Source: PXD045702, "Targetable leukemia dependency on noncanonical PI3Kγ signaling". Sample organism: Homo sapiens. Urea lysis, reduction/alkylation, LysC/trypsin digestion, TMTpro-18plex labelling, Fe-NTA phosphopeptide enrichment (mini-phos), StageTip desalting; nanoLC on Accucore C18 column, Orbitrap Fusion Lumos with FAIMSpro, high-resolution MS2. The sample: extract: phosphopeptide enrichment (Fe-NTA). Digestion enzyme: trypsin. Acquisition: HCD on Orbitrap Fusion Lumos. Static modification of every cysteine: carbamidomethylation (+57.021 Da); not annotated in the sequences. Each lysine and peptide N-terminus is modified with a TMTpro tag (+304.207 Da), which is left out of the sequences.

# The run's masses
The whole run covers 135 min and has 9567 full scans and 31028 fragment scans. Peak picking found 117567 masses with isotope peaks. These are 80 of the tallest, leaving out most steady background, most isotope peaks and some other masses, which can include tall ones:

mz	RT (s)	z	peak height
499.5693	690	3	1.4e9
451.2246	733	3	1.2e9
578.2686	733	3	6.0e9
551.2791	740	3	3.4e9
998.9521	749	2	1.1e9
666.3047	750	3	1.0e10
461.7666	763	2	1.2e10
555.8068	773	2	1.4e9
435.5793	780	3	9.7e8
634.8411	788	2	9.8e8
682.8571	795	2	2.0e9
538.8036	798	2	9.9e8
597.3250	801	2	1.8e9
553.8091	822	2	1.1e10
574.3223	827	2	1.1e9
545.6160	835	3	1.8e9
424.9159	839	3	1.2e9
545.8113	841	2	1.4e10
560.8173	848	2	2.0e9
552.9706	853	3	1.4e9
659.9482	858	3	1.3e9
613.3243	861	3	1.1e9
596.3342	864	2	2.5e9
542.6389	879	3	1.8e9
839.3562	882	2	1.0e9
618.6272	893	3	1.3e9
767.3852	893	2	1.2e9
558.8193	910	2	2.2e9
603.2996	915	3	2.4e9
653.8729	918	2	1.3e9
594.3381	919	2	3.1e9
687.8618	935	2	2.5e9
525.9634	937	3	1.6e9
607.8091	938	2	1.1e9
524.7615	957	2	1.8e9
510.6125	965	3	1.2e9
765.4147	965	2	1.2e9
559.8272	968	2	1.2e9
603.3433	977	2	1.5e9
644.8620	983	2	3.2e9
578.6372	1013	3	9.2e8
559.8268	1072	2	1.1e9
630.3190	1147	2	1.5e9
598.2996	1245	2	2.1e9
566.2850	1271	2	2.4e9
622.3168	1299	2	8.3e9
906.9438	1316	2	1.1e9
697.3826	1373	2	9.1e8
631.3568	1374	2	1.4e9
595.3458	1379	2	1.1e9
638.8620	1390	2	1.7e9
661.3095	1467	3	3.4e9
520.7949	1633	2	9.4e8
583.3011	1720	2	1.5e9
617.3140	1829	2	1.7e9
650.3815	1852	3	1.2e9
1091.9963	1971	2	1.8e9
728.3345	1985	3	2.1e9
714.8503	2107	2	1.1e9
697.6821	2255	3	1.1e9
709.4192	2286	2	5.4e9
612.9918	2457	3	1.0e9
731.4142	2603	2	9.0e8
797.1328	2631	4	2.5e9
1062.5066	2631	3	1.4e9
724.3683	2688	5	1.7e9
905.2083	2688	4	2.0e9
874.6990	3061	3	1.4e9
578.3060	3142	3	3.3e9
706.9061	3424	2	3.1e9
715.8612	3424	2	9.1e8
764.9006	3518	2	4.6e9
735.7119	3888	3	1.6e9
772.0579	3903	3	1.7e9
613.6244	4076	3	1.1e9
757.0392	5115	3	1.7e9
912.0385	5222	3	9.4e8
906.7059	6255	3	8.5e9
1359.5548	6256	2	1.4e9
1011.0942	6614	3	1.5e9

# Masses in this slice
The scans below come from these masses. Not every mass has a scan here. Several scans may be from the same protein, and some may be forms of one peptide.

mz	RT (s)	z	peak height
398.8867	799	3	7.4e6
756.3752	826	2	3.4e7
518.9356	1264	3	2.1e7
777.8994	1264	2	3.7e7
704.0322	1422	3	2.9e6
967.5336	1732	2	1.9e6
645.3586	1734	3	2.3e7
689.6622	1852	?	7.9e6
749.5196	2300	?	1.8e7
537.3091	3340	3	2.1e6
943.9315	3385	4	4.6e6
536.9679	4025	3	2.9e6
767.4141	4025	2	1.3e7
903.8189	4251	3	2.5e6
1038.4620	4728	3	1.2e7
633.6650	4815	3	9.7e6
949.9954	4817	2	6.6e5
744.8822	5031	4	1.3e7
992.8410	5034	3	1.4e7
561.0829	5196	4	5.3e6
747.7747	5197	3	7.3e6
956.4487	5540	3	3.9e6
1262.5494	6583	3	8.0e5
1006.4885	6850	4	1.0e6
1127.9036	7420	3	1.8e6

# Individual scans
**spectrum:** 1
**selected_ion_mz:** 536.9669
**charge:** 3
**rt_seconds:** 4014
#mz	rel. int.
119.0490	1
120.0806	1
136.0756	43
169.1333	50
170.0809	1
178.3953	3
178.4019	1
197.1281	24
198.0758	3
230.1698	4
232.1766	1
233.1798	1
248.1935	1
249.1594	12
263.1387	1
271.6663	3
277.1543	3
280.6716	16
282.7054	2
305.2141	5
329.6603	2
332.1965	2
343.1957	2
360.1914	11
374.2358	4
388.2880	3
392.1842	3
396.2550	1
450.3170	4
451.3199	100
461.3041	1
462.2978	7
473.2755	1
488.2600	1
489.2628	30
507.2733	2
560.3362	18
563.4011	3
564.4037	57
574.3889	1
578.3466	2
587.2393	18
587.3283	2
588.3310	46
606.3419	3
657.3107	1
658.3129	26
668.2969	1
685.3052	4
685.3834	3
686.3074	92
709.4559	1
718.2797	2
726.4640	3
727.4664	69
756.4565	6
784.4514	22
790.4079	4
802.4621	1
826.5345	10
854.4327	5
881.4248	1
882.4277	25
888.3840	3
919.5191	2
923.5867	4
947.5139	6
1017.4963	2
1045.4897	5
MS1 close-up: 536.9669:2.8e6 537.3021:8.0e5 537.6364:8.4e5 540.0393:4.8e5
Putative peptide: S[+79.9663]DVPVYLK
P(correct): 0.99
Identified fragments:
  451.3199 y1
  564.4037 y2
  282.7054 y2(2+)
  727.4664 y3
  826.5345 y4
  923.5867 y5
  462.2978 y5(2+)
  587.2393 b2
  686.3074 b3
  882.4277 b5
  1045.4897 b6
  709.4559 y3-H2O
  560.3362 y7-H2O(2+)
  489.2628 b2-H3PO4
  588.3310 b3-H3PO4
  668.2969 b3-H2O
  685.3834 b4-H3PO4
  784.4514 b5-H3PO4
  947.5139 b6-H3PO4
  658.3129 a3
  854.4327 a5
  1017.4963 a6
  169.1333 int VP-CO
  197.1281 int VP
  249.1594 int YL-CO
  263.1387 int VY
  277.1543 int YL
  360.1914 int PVY
  473.2755 int PVYL
  136.0756 imm. Y
  305.2141 whole tag

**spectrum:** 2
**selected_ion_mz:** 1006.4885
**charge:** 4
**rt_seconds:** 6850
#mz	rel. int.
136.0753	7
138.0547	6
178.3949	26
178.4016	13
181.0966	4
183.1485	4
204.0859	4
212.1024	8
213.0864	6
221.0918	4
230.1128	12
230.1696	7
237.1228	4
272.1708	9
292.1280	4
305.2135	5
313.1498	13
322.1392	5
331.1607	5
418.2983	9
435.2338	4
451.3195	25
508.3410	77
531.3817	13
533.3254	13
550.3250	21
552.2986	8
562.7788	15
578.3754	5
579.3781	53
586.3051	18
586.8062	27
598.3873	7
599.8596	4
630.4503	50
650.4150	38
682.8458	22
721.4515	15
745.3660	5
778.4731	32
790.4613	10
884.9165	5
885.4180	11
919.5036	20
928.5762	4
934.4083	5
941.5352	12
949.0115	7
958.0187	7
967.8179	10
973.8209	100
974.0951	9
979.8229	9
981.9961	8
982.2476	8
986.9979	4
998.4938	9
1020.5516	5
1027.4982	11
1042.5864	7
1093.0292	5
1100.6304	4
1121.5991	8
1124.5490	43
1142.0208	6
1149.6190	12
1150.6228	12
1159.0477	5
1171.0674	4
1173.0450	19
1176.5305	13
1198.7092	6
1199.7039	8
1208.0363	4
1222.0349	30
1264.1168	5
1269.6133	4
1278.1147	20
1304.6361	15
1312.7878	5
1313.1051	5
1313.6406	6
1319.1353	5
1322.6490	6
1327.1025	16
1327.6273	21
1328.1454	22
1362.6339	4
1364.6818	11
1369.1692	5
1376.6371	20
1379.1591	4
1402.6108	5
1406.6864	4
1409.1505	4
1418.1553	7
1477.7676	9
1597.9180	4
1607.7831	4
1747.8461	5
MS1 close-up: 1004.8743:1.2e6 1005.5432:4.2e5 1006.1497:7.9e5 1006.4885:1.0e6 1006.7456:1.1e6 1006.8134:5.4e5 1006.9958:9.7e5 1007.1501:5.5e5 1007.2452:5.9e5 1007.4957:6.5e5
Putative peptide: LDGSLETTNEILDS[+79.9663]ASHDCPLVTQTYGAAAGK
P(correct): 0.45
Close rivals: LDGSLETTNEILDSAS[+79.9663]HDCPLVTQTYGAAAGK [0.45]
Identified fragments for the first candidate:
  451.3195 y1
  508.3410 y2
  579.3781 y3
  650.4150 y4
  721.4515 y5
  778.4731 y6
  941.5352 y7
  1042.5864 y8
  418.2983 b1
  533.3254 b2
  790.4613 b5
  919.5036 b6
  1020.5516 b7
  1121.5991 b8
  1364.6818 b10
  1477.7676 b11
  1142.0208 b18(2+)
  1222.0349 b19(2+)
  1327.1025 b21(2+)
  1376.6371 b22(2+)
  1093.0292 b18-H3PO4(2+)
  1173.0450 b19-H3PO4(2+)
  1278.1147 b21-H3PO4(2+)
  1418.1553 b23-H2O(2+)
  981.9961 precursor-H3PO4(4+)
  212.1024 int TQ-H2O
  221.0918 int YG
  230.1128 int TQ
  292.1280 int YGA
  313.1498 int TQT-H2O
  322.1392 int TYG
  331.1607 int TQT
  136.0753 imm. Y
  305.2135 whole tag
  982.2476 precursor-H3PO4(4+) 13C

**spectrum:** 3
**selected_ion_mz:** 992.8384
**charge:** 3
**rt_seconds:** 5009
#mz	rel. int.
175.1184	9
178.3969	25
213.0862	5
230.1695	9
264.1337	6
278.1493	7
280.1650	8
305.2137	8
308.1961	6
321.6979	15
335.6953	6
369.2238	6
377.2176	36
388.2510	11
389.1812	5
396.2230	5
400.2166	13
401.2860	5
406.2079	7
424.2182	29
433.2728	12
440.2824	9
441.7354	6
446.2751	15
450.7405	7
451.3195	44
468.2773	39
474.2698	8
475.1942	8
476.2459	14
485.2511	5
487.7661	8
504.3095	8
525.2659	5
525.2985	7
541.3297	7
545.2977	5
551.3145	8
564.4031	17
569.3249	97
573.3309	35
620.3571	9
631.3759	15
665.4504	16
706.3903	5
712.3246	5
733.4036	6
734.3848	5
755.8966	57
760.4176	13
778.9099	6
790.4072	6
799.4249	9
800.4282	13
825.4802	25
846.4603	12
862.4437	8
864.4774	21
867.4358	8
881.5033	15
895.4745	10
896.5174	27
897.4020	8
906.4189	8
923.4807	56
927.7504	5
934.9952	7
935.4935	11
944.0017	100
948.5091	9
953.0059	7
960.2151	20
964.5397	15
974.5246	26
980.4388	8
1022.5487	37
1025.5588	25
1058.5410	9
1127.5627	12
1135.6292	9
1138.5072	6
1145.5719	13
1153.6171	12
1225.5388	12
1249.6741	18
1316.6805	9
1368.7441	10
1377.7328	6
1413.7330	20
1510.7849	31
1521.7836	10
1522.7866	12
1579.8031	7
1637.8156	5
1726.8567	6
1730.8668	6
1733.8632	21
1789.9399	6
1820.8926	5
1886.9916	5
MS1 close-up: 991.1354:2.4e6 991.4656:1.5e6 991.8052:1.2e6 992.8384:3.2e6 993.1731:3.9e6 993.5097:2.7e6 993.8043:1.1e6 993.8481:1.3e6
Putative peptide: YTPPTQPPIS[+79.9663]PPYQEACTLK
P(correct): 0.99
Identified fragments:
  451.3195 y1
  564.4031 y2
  665.4504 y3
  825.4802 y4
  896.5174 y5
  1025.5588 y6
  1153.6171 y7
  1316.6805 y8
  1413.7330 y9
  1510.7849 y10
  755.8966 y10(2+)
  468.2773 b1
  569.3249 b2
  864.4774 b5
  1579.8031 y11-H3PO4
  790.4072 y11-H3PO4(2+)
  1789.9399 y13-H3PO4
  895.4745 y13-H3PO4(2+)
  1886.9916 y14-H3PO4
  944.0017 y14-H3PO4(2+)
  551.3145 b2-H2O
  846.4603 b5-H2O
  974.5246 b6-H2O
  1368.7441 b10-H3PO4
  440.2824 a1
  541.3297 a2
  308.1961 int PPI
  389.1812 int PYQ
  424.2182 int PPTQ
  475.1942 int PPIS[+79.9663]
  305.2137 whole tag

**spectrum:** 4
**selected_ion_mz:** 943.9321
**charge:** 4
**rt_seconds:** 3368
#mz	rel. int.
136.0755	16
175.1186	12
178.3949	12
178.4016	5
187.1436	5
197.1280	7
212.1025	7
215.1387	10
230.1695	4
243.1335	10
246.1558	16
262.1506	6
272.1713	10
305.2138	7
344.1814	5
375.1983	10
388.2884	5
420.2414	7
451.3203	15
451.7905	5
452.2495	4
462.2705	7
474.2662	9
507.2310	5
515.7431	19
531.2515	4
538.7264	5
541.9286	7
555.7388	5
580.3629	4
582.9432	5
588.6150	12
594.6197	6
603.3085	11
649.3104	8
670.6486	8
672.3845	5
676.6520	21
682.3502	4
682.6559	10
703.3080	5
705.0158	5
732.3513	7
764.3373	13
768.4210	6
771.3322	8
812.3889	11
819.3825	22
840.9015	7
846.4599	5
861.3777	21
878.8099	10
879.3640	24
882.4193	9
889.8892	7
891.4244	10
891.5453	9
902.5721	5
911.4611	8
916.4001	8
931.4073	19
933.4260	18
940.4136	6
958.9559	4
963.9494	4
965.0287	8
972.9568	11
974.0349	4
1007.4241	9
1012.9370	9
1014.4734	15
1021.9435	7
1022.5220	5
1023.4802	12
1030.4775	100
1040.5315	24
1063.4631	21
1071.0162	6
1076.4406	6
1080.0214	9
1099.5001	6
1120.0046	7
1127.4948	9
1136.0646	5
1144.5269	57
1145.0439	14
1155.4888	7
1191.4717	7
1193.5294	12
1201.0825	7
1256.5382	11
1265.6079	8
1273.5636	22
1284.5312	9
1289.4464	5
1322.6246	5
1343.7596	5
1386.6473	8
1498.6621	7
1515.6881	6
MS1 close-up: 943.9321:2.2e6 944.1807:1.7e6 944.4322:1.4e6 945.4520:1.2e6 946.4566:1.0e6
Putative peptide: DNDDDQS[+79.9663]DKGTYTIELENPNSEEVEAR selected as M+1
P(correct): 0.99
Identified fragments:
  175.1186 y1
  246.1558 y2
  375.1983 y3
  474.2662 y4
  603.3085 y5
  732.3513 y6
  819.3825 y7
  933.4260 y8
  1030.4775 y9
  515.7431 y9(2+)
  1144.5269 y10
  1273.5636 y11
  1386.6473 y12
  1515.6881 y13
  420.2414 b1
  649.3104 b3
  764.3373 b4
  879.3640 b5
  1007.4241 b6
  1289.4464 b8
  861.3777 b9(2+)
  889.8892 b10(2+)
  940.4136 b11(2+)
  1021.9435 b12(2+)
  1193.5294 b15(2+)
  916.4001 y8-NH3
  507.2310 y9-NH3(2+)
  1127.4948 y10-NH3
  1256.5382 y11-NH3
  1498.6621 y13-NH3
  1076.4406 b7-H3PO4
  1191.4717 b8-H3PO4
  812.3889 b9-H3PO4(2+)
  840.9015 b10-H3PO4(2+)
  891.4244 b11-H3PO4(2+)
  931.4073 b11-H2O(2+)
  972.9568 b12-H3PO4(2+)
  1012.9370 b12-H2O(2+)
  1023.4802 b13-H3PO4(2+)
  1063.4631 b13-H2O(2+)
  1080.0214 b14-H3PO4(2+)
  1120.0046 b14-H2O(2+)
  1201.0825 b16-H3PO4(2+)
  1265.6079 b17-H3PO4(2+)
  1322.6246 b18-H3PO4(2+)
  187.1436 int TI-CO
  197.1280 int TI-H2O
  212.1025 int NP
  215.1387 int TI
  243.1335 int IE
  344.1814 int TIE
  136.0755 imm. Y
  305.2138 whole tag

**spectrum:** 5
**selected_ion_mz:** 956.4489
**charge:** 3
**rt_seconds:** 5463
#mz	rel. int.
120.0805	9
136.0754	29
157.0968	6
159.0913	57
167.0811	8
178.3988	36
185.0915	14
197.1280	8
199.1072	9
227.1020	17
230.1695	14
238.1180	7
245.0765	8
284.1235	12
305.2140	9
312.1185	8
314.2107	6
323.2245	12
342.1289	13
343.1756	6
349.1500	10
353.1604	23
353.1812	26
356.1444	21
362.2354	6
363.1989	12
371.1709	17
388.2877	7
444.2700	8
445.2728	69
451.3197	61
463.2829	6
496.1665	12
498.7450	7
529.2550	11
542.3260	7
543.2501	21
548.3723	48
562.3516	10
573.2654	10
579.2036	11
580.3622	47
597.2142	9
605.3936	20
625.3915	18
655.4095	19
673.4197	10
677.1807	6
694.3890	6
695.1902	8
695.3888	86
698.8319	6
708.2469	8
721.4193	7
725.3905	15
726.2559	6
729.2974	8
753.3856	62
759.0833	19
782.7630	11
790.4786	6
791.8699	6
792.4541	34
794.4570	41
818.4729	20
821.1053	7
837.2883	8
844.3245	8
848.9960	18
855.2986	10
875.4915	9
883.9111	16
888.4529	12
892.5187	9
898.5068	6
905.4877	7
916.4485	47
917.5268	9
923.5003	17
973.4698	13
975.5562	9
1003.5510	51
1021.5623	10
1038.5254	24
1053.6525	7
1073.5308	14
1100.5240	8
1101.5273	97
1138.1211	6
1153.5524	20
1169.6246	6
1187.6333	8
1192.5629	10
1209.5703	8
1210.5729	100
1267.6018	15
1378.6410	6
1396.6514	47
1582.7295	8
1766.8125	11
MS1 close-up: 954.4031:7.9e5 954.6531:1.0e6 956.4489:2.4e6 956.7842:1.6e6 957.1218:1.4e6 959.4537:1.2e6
Putative peptide: GT[+79.9663]PLYGQPSWWGDDEVDEK
P(correct): 0.99
Identified fragments:
  451.3197 y1
  580.3622 y2
  695.3888 y3
  794.4570 y4
  923.5003 y5
  1038.5254 y6
  1153.5524 y7
  1210.5729 y8
  1396.6514 y9
  698.8319 y9(2+)
  1582.7295 y10
  791.8699 y10(2+)
  1766.8125 y12
  883.9111 y12(2+)
  362.2354 b1
  543.2501 b2
  753.3856 b4
  916.4485 b5
  973.4698 b6
  1101.5273 b7
  562.3516 y2-H2O
  905.4877 y5-H2O
  1192.5629 y8-H2O
  1378.6410 y9-H2O
  445.2728 b2-H3PO4
  542.3260 b3-H3PO4
  655.4095 b4-H3PO4
  818.4729 b5-H3PO4
  875.4915 b6-H3PO4
  1003.5510 b7-H3PO4
  1187.6333 b9-H3PO4
  1267.6018 b9-H2O
  725.3905 a4
  888.4529 a5
  1073.5308 a7
  157.0968 int PS-CO
  167.0811 int PS-H2O
  185.0915 int PS
  245.0765 int DE
  349.1500 int YGQ
  353.1604 int PSW-H2O
  371.1709 int PSW
  729.2974 int PSWWGD
  136.0754 imm. Y
  159.0913 imm. W
  305.2140 whole tag

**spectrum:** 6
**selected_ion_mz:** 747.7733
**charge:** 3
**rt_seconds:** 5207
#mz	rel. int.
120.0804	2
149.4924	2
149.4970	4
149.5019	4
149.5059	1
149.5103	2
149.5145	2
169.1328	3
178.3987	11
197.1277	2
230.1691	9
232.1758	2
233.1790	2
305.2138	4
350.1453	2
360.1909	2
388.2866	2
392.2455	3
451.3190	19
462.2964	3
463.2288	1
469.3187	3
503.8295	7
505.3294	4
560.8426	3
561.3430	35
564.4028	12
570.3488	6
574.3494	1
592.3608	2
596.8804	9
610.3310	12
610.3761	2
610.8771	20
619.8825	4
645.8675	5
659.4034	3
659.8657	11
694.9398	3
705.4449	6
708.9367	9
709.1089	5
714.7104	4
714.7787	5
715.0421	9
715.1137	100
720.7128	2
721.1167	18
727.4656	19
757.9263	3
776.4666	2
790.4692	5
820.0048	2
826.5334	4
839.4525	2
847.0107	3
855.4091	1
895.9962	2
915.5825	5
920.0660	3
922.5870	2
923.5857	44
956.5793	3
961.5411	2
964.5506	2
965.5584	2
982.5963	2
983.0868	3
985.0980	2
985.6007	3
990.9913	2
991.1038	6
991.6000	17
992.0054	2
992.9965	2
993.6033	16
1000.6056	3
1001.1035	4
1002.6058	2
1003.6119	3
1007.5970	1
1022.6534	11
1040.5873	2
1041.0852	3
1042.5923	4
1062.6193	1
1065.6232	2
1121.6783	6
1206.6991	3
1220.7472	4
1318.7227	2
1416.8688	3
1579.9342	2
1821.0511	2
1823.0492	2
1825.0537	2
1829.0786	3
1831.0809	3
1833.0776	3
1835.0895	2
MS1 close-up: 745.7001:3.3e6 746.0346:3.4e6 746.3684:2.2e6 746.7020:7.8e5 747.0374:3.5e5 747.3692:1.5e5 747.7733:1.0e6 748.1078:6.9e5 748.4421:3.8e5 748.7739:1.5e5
Compared with scan 1, the neutral mass is about 632.42 Da heavier. The peaks in common include scan 1's y1, y2, y3, y4, y5 and y5(2+). Shifted by that mass: scan 1's b3 to 1318.7227 (b6 here).
Putative peptide: SIKS[+79.9663]DVPVYLK
P(correct): 0.99
Identified fragments:
  451.3190 y1
  564.4028 y2
  727.4656 y3
  826.5334 y4
  923.5857 y5
  462.2964 y5(2+)
  1022.6534 y6
  392.2455 b1
  505.3294 b2
  469.3187 b3(2+)
  610.3310 b5(2+)
  1318.7227 b6
  659.8657 b6(2+)
  757.9263 b8(2+)
  839.4525 b9(2+)
  895.9962 b10(2+)
  1206.6991 y8-H3PO4
  820.0048 y9-H3PO4(2+)
  503.8295 b4-H3PO4(2+)
  1121.6783 b5-H3PO4
  561.3430 b5-H3PO4(2+)
  1220.7472 b6-H3PO4
  610.8771 b6-H3PO4(2+)
  659.4034 b7-H3PO4(2+)
  1416.8688 b8-H3PO4
  708.9367 b8-H3PO4(2+)
  1579.9342 b9-H3PO4
  790.4692 b9-H3PO4(2+)
  847.0107 b10-H3PO4(2+)
  715.1137 precursor-H3PO4(3+)
  169.1328 int VP-CO
  197.1277 int VP
  360.1909 int PVY
  305.2138 whole tag

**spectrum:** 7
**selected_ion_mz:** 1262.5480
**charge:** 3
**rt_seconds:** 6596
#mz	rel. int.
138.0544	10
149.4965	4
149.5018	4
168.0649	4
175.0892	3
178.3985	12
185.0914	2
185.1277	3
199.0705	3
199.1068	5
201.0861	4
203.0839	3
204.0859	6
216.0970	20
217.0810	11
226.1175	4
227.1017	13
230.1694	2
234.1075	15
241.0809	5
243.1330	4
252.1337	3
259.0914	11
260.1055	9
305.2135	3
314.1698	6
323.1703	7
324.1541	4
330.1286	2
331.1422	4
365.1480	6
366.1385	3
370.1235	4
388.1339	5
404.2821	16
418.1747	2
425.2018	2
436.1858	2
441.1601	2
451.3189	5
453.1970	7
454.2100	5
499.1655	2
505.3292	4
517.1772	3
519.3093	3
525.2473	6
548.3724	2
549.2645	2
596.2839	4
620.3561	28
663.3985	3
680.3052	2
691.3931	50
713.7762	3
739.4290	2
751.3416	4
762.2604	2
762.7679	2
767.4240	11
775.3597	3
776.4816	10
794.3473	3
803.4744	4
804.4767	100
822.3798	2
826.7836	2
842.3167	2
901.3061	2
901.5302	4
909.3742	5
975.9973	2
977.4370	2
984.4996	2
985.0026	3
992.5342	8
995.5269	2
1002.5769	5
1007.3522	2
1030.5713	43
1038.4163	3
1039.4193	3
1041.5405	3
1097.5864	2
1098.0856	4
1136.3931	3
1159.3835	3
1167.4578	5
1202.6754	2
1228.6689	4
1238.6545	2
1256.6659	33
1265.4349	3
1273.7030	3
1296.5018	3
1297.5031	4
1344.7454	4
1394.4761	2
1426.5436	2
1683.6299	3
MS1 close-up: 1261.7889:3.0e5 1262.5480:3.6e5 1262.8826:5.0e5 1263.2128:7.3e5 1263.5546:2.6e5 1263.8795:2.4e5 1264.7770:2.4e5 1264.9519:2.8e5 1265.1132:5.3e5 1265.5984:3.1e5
Putative peptide: VDTFPQPLAAPQCHTLLAPEM[+15.9949]EDNEMSCS[+79.9663]P
P(correct): 0.45
Close rivals: VDTFPQPLAAPQCHTLLAPEMEDNEM[+15.9949]S[+79.9663]CSP [0.20]; VDTFPQPLAAPQCHTLLAPEM[+15.9949]EDNEMS[+79.9663]CSP [0.20]
Identified fragments for the first candidate:
  404.2821 b1
  519.3093 b2
  620.3561 b3
  767.4240 b4
  992.5342 b6
  1202.6754 b8
  1273.7030 b9
  1344.7454 b10
  984.4996 b15(2+)
  1097.5864 b17(2+)
  185.0914 y2-H3PO4
  739.4290 a4
  305.2135 whole tag
  985.0026 b15(2+) 13C
  1098.0856 b17(2+) 13C

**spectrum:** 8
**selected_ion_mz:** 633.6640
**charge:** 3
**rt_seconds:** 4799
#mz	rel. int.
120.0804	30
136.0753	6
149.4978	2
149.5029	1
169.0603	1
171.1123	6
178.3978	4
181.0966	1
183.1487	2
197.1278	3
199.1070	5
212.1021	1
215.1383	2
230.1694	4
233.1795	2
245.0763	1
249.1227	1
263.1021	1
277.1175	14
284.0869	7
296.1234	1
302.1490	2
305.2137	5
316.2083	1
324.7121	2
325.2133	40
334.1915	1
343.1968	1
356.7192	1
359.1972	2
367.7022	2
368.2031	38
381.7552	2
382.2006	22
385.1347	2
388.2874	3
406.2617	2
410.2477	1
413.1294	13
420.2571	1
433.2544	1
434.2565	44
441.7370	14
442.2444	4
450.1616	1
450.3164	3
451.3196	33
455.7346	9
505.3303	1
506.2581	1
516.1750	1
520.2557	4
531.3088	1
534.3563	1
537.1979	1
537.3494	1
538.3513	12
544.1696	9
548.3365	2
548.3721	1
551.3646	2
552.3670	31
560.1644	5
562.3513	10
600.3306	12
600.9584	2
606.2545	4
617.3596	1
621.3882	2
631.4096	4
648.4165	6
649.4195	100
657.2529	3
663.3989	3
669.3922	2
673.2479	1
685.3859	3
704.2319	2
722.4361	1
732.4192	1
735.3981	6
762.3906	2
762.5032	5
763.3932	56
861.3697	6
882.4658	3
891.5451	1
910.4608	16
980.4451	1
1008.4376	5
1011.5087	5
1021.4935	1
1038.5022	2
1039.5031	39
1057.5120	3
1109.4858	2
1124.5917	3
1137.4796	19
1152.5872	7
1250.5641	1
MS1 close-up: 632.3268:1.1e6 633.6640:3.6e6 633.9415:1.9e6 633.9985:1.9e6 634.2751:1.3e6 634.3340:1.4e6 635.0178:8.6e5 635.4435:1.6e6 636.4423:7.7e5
Putative peptide: EPS[+79.9663]YFEIPTK
P(correct): 0.99
Identified fragments:
  451.3196 y1
  552.3670 y2
  649.4195 y3
  325.2133 y3(2+)
  762.5032 y4
  381.7552 y4(2+)
  891.5451 y5
  434.2565 b1
  531.3088 b2
  861.3697 b4
  1008.4376 b5
  1137.4796 b6
  1250.5641 b7
  534.3563 y2-H2O
  631.4096 y3-H2O
  316.2083 y3-H2O(2+)
  600.3306 b3-H3PO4
  763.3932 b4-H3PO4
  910.4608 b5-H3PO4
  1039.5031 b6-H3PO4
  1152.5872 b7-H3PO4
  406.2617 a1
  980.4451 a5
  1109.4858 a6
  171.1123 int PT-CO
  181.0966 int PT-H2O
  199.1070 int PT
  249.1227 int FE-CO
  277.1175 int FE
  704.2319 int PS[+79.9663]YFE
  120.0804 imm. F
  136.0753 imm. Y
  305.2137 whole tag

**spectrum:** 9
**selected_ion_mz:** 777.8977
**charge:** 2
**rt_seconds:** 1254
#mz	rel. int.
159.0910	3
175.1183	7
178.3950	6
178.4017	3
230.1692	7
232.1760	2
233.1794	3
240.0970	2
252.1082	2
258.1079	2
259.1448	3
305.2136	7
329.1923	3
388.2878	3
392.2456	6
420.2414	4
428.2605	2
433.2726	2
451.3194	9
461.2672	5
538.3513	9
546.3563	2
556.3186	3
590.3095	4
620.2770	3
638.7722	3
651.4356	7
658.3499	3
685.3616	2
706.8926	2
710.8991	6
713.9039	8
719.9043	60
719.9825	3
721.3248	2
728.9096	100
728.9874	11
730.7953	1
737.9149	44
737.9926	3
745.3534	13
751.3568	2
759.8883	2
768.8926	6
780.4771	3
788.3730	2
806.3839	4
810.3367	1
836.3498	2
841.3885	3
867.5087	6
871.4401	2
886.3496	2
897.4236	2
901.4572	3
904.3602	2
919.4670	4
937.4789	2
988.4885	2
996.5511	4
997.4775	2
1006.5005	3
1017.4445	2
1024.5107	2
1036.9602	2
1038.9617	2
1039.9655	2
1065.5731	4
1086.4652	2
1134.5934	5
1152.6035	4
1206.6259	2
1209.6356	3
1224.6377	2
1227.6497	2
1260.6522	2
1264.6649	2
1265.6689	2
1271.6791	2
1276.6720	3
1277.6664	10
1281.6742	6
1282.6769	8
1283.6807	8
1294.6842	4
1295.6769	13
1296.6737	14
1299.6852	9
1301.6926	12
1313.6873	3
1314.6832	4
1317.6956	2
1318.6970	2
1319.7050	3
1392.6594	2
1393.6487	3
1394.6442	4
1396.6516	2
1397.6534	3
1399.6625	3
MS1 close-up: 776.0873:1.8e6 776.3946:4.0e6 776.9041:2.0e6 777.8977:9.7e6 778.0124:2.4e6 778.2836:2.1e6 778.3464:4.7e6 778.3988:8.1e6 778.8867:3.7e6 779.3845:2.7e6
Putative peptide: SS[+79.9663]ESELSK
P(correct): 0.98
Identified fragments:
  451.3194 y1
  538.3513 y2
  651.4356 y3
  780.4771 y4
  867.5087 y5
  996.5511 y6
  392.2456 b1
  904.3602 b5
  1017.4445 b6
  1065.5731 y7-H3PO4
  461.2672 b2-H3PO4
  590.3095 b3-H3PO4
  806.3839 b5-H3PO4
  886.3496 b5-H2O
  919.4670 b6-H3PO4
  1006.5005 b7-H3PO4
  1086.4652 b7-H2O
  728.9096 precursor-H3PO4(2+)
  768.8926 precursor-H2O(2+)
  305.2136 whole tag

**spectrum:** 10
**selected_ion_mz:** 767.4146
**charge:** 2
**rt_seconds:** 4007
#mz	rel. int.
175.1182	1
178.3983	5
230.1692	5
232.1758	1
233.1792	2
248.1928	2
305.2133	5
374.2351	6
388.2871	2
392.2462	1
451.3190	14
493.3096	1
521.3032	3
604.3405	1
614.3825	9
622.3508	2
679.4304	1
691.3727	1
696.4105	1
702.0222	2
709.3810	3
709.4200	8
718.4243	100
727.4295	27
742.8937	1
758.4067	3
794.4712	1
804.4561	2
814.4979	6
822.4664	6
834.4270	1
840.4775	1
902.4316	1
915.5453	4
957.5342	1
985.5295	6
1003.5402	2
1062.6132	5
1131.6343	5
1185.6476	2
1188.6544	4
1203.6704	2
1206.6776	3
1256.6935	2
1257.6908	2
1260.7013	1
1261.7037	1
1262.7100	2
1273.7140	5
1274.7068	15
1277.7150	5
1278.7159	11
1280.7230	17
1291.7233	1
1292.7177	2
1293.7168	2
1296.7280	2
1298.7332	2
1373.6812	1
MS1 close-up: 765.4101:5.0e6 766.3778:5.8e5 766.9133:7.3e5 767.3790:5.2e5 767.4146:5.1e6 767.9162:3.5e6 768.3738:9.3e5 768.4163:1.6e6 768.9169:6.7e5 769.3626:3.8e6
Putative peptide: S[+79.9663]FTSLYK
P(correct): 0.95
Identified fragments:
  451.3190 y1
  614.3825 y2
  814.4979 y4
  915.5453 y5
  1062.6132 y6
  521.3032 b2-H3PO4
  622.3508 b3-H3PO4
  709.3810 b4-H3PO4
  822.4664 b5-H3PO4
  902.4316 b5-H2O
  985.5295 b6-H3PO4
  718.4243 precursor-H3PO4(2+)
  758.4067 precursor-H2O(2+)
  305.2133 whole tag

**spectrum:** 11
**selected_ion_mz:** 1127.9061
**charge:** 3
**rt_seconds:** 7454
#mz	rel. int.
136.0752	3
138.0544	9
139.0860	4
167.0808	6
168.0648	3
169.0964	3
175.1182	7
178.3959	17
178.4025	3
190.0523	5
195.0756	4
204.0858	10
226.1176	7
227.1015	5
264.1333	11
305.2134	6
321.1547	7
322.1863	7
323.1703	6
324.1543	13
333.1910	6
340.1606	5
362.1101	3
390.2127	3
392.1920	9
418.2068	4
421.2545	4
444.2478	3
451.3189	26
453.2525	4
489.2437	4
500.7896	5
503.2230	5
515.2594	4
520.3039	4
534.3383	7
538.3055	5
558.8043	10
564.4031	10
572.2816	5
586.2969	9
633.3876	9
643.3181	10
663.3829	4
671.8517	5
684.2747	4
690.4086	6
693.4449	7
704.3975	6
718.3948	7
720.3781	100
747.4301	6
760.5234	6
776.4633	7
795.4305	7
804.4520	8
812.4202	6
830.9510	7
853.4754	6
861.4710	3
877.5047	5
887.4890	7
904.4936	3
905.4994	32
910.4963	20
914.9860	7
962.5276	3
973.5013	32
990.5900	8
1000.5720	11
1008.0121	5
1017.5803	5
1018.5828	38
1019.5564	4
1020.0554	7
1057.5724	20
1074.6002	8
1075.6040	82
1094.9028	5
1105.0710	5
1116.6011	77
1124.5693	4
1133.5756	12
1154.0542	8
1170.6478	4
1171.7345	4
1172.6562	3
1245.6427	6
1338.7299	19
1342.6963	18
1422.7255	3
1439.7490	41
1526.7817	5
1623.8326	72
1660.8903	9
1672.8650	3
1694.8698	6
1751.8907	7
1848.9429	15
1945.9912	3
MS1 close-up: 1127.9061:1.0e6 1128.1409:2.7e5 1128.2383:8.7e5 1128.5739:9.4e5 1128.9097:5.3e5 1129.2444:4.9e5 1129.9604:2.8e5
Putative peptide: GGTLGGGTLGPPS[+79.9663]PPGAPSPPEPGGEIELVFR
P(correct): 0.99
Identified fragments:
  175.1182 y1
  322.1863 y2
  421.2545 y3
  534.3383 y4
  663.3829 y5
  776.4633 y6
  453.2525 y7(2+)
  962.5276 y8
  1019.5564 y9
  1116.6011 y10
  558.8043 y10(2+)
  1245.6427 y11
  1342.6963 y12
  671.8517 y12(2+)
  1439.7490 y13
  720.3781 y13(2+)
  1526.7817 y14
  1623.8326 y15
  812.4202 y15(2+)
  1694.8698 y16
  1751.8907 y17
  1848.9429 y18
  1945.9912 y19
  973.5013 y19(2+)
  1154.0542 y22(2+)
  520.3039 b3
  633.3876 b4
  690.4086 b5
  747.4301 b6
  804.4520 b7
  905.4994 b8
  1018.5828 b9
  1075.6040 b10
  1172.6562 b11
  444.2478 y7-H2O(2+)
  1422.7255 y13-NH3
  1008.0121 y20-H3PO4(2+)
  1105.0710 y22-H3PO4(2+)
  1133.5756 y23-H3PO4(2+)
  887.4890 b8-H2O
  1000.5720 b9-H2O
  1338.7299 b13-H3PO4
  1660.8903 b17-H3PO4
  877.5047 a8
  990.5900 a9
  169.0964 int AP
  226.1176 int PGA
  227.1015 int PE
  323.1703 int PPGA
  324.1543 int PPE
  362.1101 int PPS[+79.9663]
  305.2134 whole tag

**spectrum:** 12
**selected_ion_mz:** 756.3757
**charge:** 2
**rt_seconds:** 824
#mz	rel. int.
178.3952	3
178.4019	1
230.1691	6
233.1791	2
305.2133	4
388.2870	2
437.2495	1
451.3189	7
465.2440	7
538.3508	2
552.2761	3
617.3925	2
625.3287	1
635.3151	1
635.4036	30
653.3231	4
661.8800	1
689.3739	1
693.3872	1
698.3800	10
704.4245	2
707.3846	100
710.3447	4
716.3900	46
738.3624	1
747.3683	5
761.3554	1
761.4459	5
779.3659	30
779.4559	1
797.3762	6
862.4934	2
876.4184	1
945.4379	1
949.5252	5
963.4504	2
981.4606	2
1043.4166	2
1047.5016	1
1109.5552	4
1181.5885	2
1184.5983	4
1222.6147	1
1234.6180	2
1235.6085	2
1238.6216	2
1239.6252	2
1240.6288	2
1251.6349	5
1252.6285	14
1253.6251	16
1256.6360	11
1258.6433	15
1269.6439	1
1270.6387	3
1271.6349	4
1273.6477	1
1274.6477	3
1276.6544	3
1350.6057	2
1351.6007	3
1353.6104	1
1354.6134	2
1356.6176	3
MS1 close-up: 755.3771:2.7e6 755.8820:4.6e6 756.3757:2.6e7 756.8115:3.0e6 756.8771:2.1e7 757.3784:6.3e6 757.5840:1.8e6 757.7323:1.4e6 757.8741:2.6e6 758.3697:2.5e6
Putative peptide: CSTGS[+79.9663]PSK
P(correct): 0.99
Identified fragments:
  451.3189 y1
  538.3508 y2
  635.4036 y3
  1047.5016 y7
  465.2440 b1
  552.2761 b2
  653.3231 b3
  710.3447 b4
  617.3925 y3-H2O
  704.4245 y4-H3PO4
  761.4459 y5-H3PO4
  862.4934 y6-H3PO4
  949.5252 y7-H3PO4
  635.3151 b3-H2O
  779.3659 b5-H3PO4
  876.4184 b6-H3PO4
  963.4504 b7-H3PO4
  1043.4166 b7-H2O
  437.2495 a1
  625.3287 a3
  707.3846 precursor-H3PO4(2+)
  747.3683 precursor-H2O(2+)
  305.2133 whole tag

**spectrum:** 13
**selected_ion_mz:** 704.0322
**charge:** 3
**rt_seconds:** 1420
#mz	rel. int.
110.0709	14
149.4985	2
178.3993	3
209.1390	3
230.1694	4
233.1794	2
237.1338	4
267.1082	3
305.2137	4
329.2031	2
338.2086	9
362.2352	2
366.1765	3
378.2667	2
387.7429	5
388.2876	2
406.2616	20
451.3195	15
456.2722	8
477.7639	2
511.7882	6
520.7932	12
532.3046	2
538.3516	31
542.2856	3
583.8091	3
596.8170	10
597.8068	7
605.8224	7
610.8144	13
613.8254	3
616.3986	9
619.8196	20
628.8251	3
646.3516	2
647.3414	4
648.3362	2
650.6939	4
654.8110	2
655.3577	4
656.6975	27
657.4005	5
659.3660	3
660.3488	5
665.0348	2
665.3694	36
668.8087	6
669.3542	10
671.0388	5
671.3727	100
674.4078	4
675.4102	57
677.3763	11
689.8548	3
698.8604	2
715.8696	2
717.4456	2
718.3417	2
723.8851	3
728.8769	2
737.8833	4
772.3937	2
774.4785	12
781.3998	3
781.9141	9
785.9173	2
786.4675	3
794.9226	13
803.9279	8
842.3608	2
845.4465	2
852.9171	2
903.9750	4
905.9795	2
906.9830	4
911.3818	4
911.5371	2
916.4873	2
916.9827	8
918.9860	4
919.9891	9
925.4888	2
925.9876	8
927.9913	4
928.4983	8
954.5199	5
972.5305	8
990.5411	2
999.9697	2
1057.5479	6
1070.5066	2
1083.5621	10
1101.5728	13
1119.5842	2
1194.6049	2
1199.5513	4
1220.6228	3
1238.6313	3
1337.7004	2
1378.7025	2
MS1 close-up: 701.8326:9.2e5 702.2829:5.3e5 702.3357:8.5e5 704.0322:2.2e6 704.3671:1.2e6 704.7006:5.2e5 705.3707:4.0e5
Putative peptide: TPLTS[+79.9663]ADEHVHSK
P(correct): 0.99
Identified fragments:
  451.3195 y1
  538.3516 y2
  675.4102 y3
  338.2086 y3(2+)
  774.4785 y4
  387.7429 y4(2+)
  911.5371 y5
  456.2722 y5(2+)
  520.7932 y6(2+)
  613.8254 y8(2+)
  852.9171 y12(2+)
  406.2616 b1
  616.3986 b3
  717.4456 b4
  1070.5066 b7
  1199.5513 b8
  668.8087 b9(2+)
  718.3417 b10(2+)
  657.4005 y3-H2O
  329.2031 y3-H2O(2+)
  511.7882 y6-H2O(2+)
  648.3362 y9-H3PO4(2+)
  698.8604 y10-H3PO4(2+)
  803.9279 y12-H3PO4(2+)
  786.4675 b5-H3PO4
  972.5305 b7-H3PO4
  1101.5728 b8-H3PO4
  1238.6313 b9-H3PO4
  619.8196 b9-H3PO4(2+)
  1337.7004 b10-H3PO4
  669.3542 b10-H3PO4(2+)
  737.8833 b11-H3PO4(2+)
  781.3998 b12-H3PO4(2+)
  378.2667 a1
  671.3727 precursor-H3PO4(3+)
  209.1390 int HV-CO
  237.1338 int HV
  267.1082 int EH
  366.1765 int EHV
  110.0709 imm. H
  305.2137 whole tag

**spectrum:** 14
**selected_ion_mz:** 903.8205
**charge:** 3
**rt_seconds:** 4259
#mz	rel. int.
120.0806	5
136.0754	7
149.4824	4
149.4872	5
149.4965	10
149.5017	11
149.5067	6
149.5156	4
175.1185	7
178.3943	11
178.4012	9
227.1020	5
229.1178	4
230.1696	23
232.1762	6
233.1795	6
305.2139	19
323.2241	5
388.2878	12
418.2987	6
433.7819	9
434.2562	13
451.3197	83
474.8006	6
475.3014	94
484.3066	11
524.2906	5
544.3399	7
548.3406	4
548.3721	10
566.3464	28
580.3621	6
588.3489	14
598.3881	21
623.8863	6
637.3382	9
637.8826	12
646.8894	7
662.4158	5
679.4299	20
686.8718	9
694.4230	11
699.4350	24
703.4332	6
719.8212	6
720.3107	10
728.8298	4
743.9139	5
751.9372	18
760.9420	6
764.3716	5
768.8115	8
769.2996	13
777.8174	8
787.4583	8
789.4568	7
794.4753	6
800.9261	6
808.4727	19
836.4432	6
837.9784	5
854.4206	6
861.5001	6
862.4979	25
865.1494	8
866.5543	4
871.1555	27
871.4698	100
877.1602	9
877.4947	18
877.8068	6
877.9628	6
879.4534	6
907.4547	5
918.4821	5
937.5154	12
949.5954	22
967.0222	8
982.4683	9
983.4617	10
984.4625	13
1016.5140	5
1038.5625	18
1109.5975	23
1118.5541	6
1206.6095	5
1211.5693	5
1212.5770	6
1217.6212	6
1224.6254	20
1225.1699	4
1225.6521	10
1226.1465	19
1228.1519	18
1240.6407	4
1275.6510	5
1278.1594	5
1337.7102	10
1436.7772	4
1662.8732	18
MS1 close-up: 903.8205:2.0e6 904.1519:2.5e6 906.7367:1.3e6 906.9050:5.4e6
Putative peptide: EKT[+79.9663]PEVIDATEEIDK
P(correct): 0.99
Identified fragments:
  451.3197 y1
  566.3464 y2
  679.4299 y3
  808.4727 y4
  937.5154 y5
  1038.5625 y6
  1109.5975 y7
  1224.6254 y8
  1337.7102 y9
  1436.7772 y10
  1662.8732 y12
  434.2562 b1
  866.5543 b2
  433.7819 b2(2+)
  524.2906 b3(2+)
  637.3382 b5(2+)
  686.8718 b6(2+)
  800.9261 b8(2+)
  836.4432 b9(2+)
  548.3406 y2-H2O
  1206.6095 y8-H2O
  949.5954 b3-H3PO4
  475.3014 b3-H3PO4(2+)
  588.3489 b5-H3PO4(2+)
  637.8826 b6-H3PO4(2+)
  694.4230 b7-H3PO4(2+)
  751.9372 b8-H3PO4(2+)
  787.4583 b9-H3PO4(2+)
  837.9784 b10-H3PO4(2+)
  877.9628 b10-H2O(2+)
  967.0222 b12-H3PO4(2+)
  871.1555 precursor-H3PO4(3+)
  227.1020 int PE
  229.1178 int EV
  305.2139 whole tag

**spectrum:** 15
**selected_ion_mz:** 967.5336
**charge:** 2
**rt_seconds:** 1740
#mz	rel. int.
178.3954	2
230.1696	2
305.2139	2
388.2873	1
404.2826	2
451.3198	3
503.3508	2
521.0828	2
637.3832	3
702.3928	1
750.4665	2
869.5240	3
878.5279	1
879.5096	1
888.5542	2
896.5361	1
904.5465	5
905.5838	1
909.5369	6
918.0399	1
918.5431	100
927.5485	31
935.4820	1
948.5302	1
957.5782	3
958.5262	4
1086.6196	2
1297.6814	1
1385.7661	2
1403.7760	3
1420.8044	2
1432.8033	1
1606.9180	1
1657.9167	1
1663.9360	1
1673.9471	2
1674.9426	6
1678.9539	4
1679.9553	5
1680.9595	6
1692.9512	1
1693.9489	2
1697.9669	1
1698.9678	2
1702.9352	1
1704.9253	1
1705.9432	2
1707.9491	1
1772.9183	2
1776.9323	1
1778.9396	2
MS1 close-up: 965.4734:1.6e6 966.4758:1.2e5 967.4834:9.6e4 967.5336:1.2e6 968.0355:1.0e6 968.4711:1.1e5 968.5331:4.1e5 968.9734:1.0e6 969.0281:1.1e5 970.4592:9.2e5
Putative peptide: VVTQRS[+79.9663]EIGEK
P(correct): 0.98
Identified fragments:
  451.3198 y1
  637.3832 y3
  750.4665 y4
  879.5096 y5
  404.2826 b1
  503.3508 b2
  888.5542 b5
  1297.6814 b8
  948.5302 y6-H3PO4
  1432.8033 y10-H3PO4
  957.5782 b6-H3PO4
  1086.6196 b7-H3PO4
  1385.7661 b10-H3PO4
  918.5431 precursor-H3PO4(2+)
  958.5262 precursor-H2O(2+)
  305.2139 whole tag

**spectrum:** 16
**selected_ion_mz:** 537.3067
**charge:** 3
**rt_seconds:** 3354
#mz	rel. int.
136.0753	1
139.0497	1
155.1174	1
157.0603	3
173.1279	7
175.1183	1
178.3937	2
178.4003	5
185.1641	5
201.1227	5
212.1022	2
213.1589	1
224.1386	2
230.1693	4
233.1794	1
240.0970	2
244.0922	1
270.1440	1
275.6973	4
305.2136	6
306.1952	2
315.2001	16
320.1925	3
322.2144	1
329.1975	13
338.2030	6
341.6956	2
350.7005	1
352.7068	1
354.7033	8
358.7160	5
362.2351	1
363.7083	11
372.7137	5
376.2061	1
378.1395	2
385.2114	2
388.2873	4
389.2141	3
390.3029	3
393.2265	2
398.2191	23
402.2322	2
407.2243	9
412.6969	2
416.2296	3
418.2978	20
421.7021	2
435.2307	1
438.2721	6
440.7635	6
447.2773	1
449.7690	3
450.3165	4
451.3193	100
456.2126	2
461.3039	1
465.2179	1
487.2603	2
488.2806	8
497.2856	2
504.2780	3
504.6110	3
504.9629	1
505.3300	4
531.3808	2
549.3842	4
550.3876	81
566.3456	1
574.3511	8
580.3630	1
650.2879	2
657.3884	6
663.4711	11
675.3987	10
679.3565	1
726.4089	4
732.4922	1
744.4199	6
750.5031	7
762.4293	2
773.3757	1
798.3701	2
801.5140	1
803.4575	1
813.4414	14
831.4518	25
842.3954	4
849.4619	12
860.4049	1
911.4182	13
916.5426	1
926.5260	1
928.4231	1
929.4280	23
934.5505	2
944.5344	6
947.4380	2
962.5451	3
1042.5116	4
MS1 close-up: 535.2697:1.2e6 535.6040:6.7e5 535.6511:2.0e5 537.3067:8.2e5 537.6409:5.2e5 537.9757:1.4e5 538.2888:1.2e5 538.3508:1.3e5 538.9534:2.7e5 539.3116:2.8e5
Putative peptide: ISS[+79.9663]TSSLVK
P(correct): 0.90
Identified fragments:
  451.3193 y1
  550.3876 y2
  275.6973 y2(2+)
  663.4711 y3
  750.5031 y4
  418.2978 b1
  505.3300 b2
  773.3757 b4
  860.4049 b5
  947.4380 b6
  732.4922 y4-H2O
  574.3511 b3-H3PO4
  675.3987 b4-H3PO4
  762.4293 b5-H3PO4
  842.3954 b5-H2O
  849.4619 b6-H3PO4
  929.4280 b6-H2O
  962.5451 b7-H3PO4
  1042.5116 b7-H2O
  390.3029 a1
  173.1279 int SL-CO
  185.1641 int LV-CO
  201.1227 int SL
  213.1589 int LV
  305.2136 whole tag

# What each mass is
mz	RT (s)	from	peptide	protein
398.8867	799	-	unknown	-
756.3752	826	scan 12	CSTGS[+79.9663]PSK	CEP170
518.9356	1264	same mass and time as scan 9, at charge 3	SS[+79.9663]ESELSK	CEP170
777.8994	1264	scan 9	SS[+79.9663]ESELSK	CEP170
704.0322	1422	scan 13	TPLTS[+79.9663]ADEHVHSK	CEP170
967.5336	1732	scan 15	VVTQRS[+79.9663]EIGEK	CEP170
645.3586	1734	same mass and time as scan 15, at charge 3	VVTQRS[+79.9663]EIGEK	CEP170
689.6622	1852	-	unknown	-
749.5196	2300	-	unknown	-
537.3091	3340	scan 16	ISS[+79.9663]TSSLVK	BDP1
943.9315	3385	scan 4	DNDDDQS[+79.9663]DKGTYTIELENPNSEEVEAR selected as M+1	CEP170
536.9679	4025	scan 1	S[+79.9663]DVPVYLK	CEP170
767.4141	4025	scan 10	S[+79.9663]FTSLYK	CEP170
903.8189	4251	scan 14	EKT[+79.9663]PEVIDATEEIDK	BDP1
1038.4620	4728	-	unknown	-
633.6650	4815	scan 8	EPS[+79.9663]YFEIPTK	CEP170 (or a close relative)
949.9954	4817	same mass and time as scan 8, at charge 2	EPS[+79.9663]YFEIPTK	CEP170 (or a close relative)
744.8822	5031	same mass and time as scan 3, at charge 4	YTPPTQPPIS[+79.9663]PPYQEACTLK	FTSJ1
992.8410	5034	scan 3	YTPPTQPPIS[+79.9663]PPYQEACTLK	FTSJ1
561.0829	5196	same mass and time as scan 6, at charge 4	SIKS[+79.9663]DVPVYLK	CEP170
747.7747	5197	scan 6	SIKS[+79.9663]DVPVYLK	CEP170
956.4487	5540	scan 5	GT[+79.9663]PLYGQPSWWGDDEVDEK	CEP170
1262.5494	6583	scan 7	VDTFPQPLAAPQCHTLLAPEM[+15.9949]EDNEMSCS[+79.9663]P (site uncertain)	FTSJ1
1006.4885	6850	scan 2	LDGSLETTNEILDS[+79.9663]ASHDCPLVTQTYGAAAGK (site uncertain)	WIPI2
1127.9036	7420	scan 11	GGTLGGGTLGPPS[+79.9663]PPGAPSPPEPGGEIELVFR	RING1

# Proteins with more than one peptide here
- Scans 1, 4, 5, 6, 8, 9, 10, 12, 13 and 15: 10 peptides of Centrosomal protein of 170 kDa (CEP170, Q5SW79). These scans cover residues 125-132, 173-191, 237-246, 356-366, 491-517, 662-672, 958-964, 967-974 and 1055-1067 of its 1584 residues. 1 of the peptides could also come from a close relative.
- Scans 3 and 7: 2 peptides of tRNA (cytidine(32)/guanosine(34)-2'-O)-methyltransferase (FTSJ1, Q9UET6). These scans cover residues 262-281 and 300-329 of its 329 residues.
- Scans 14 and 16: 2 peptides of Transcription factor TFIIIB component B'' homolog (BDP1, A6H8Y1). These scans cover residues 98-106 and 913-927 of its 2624 residues.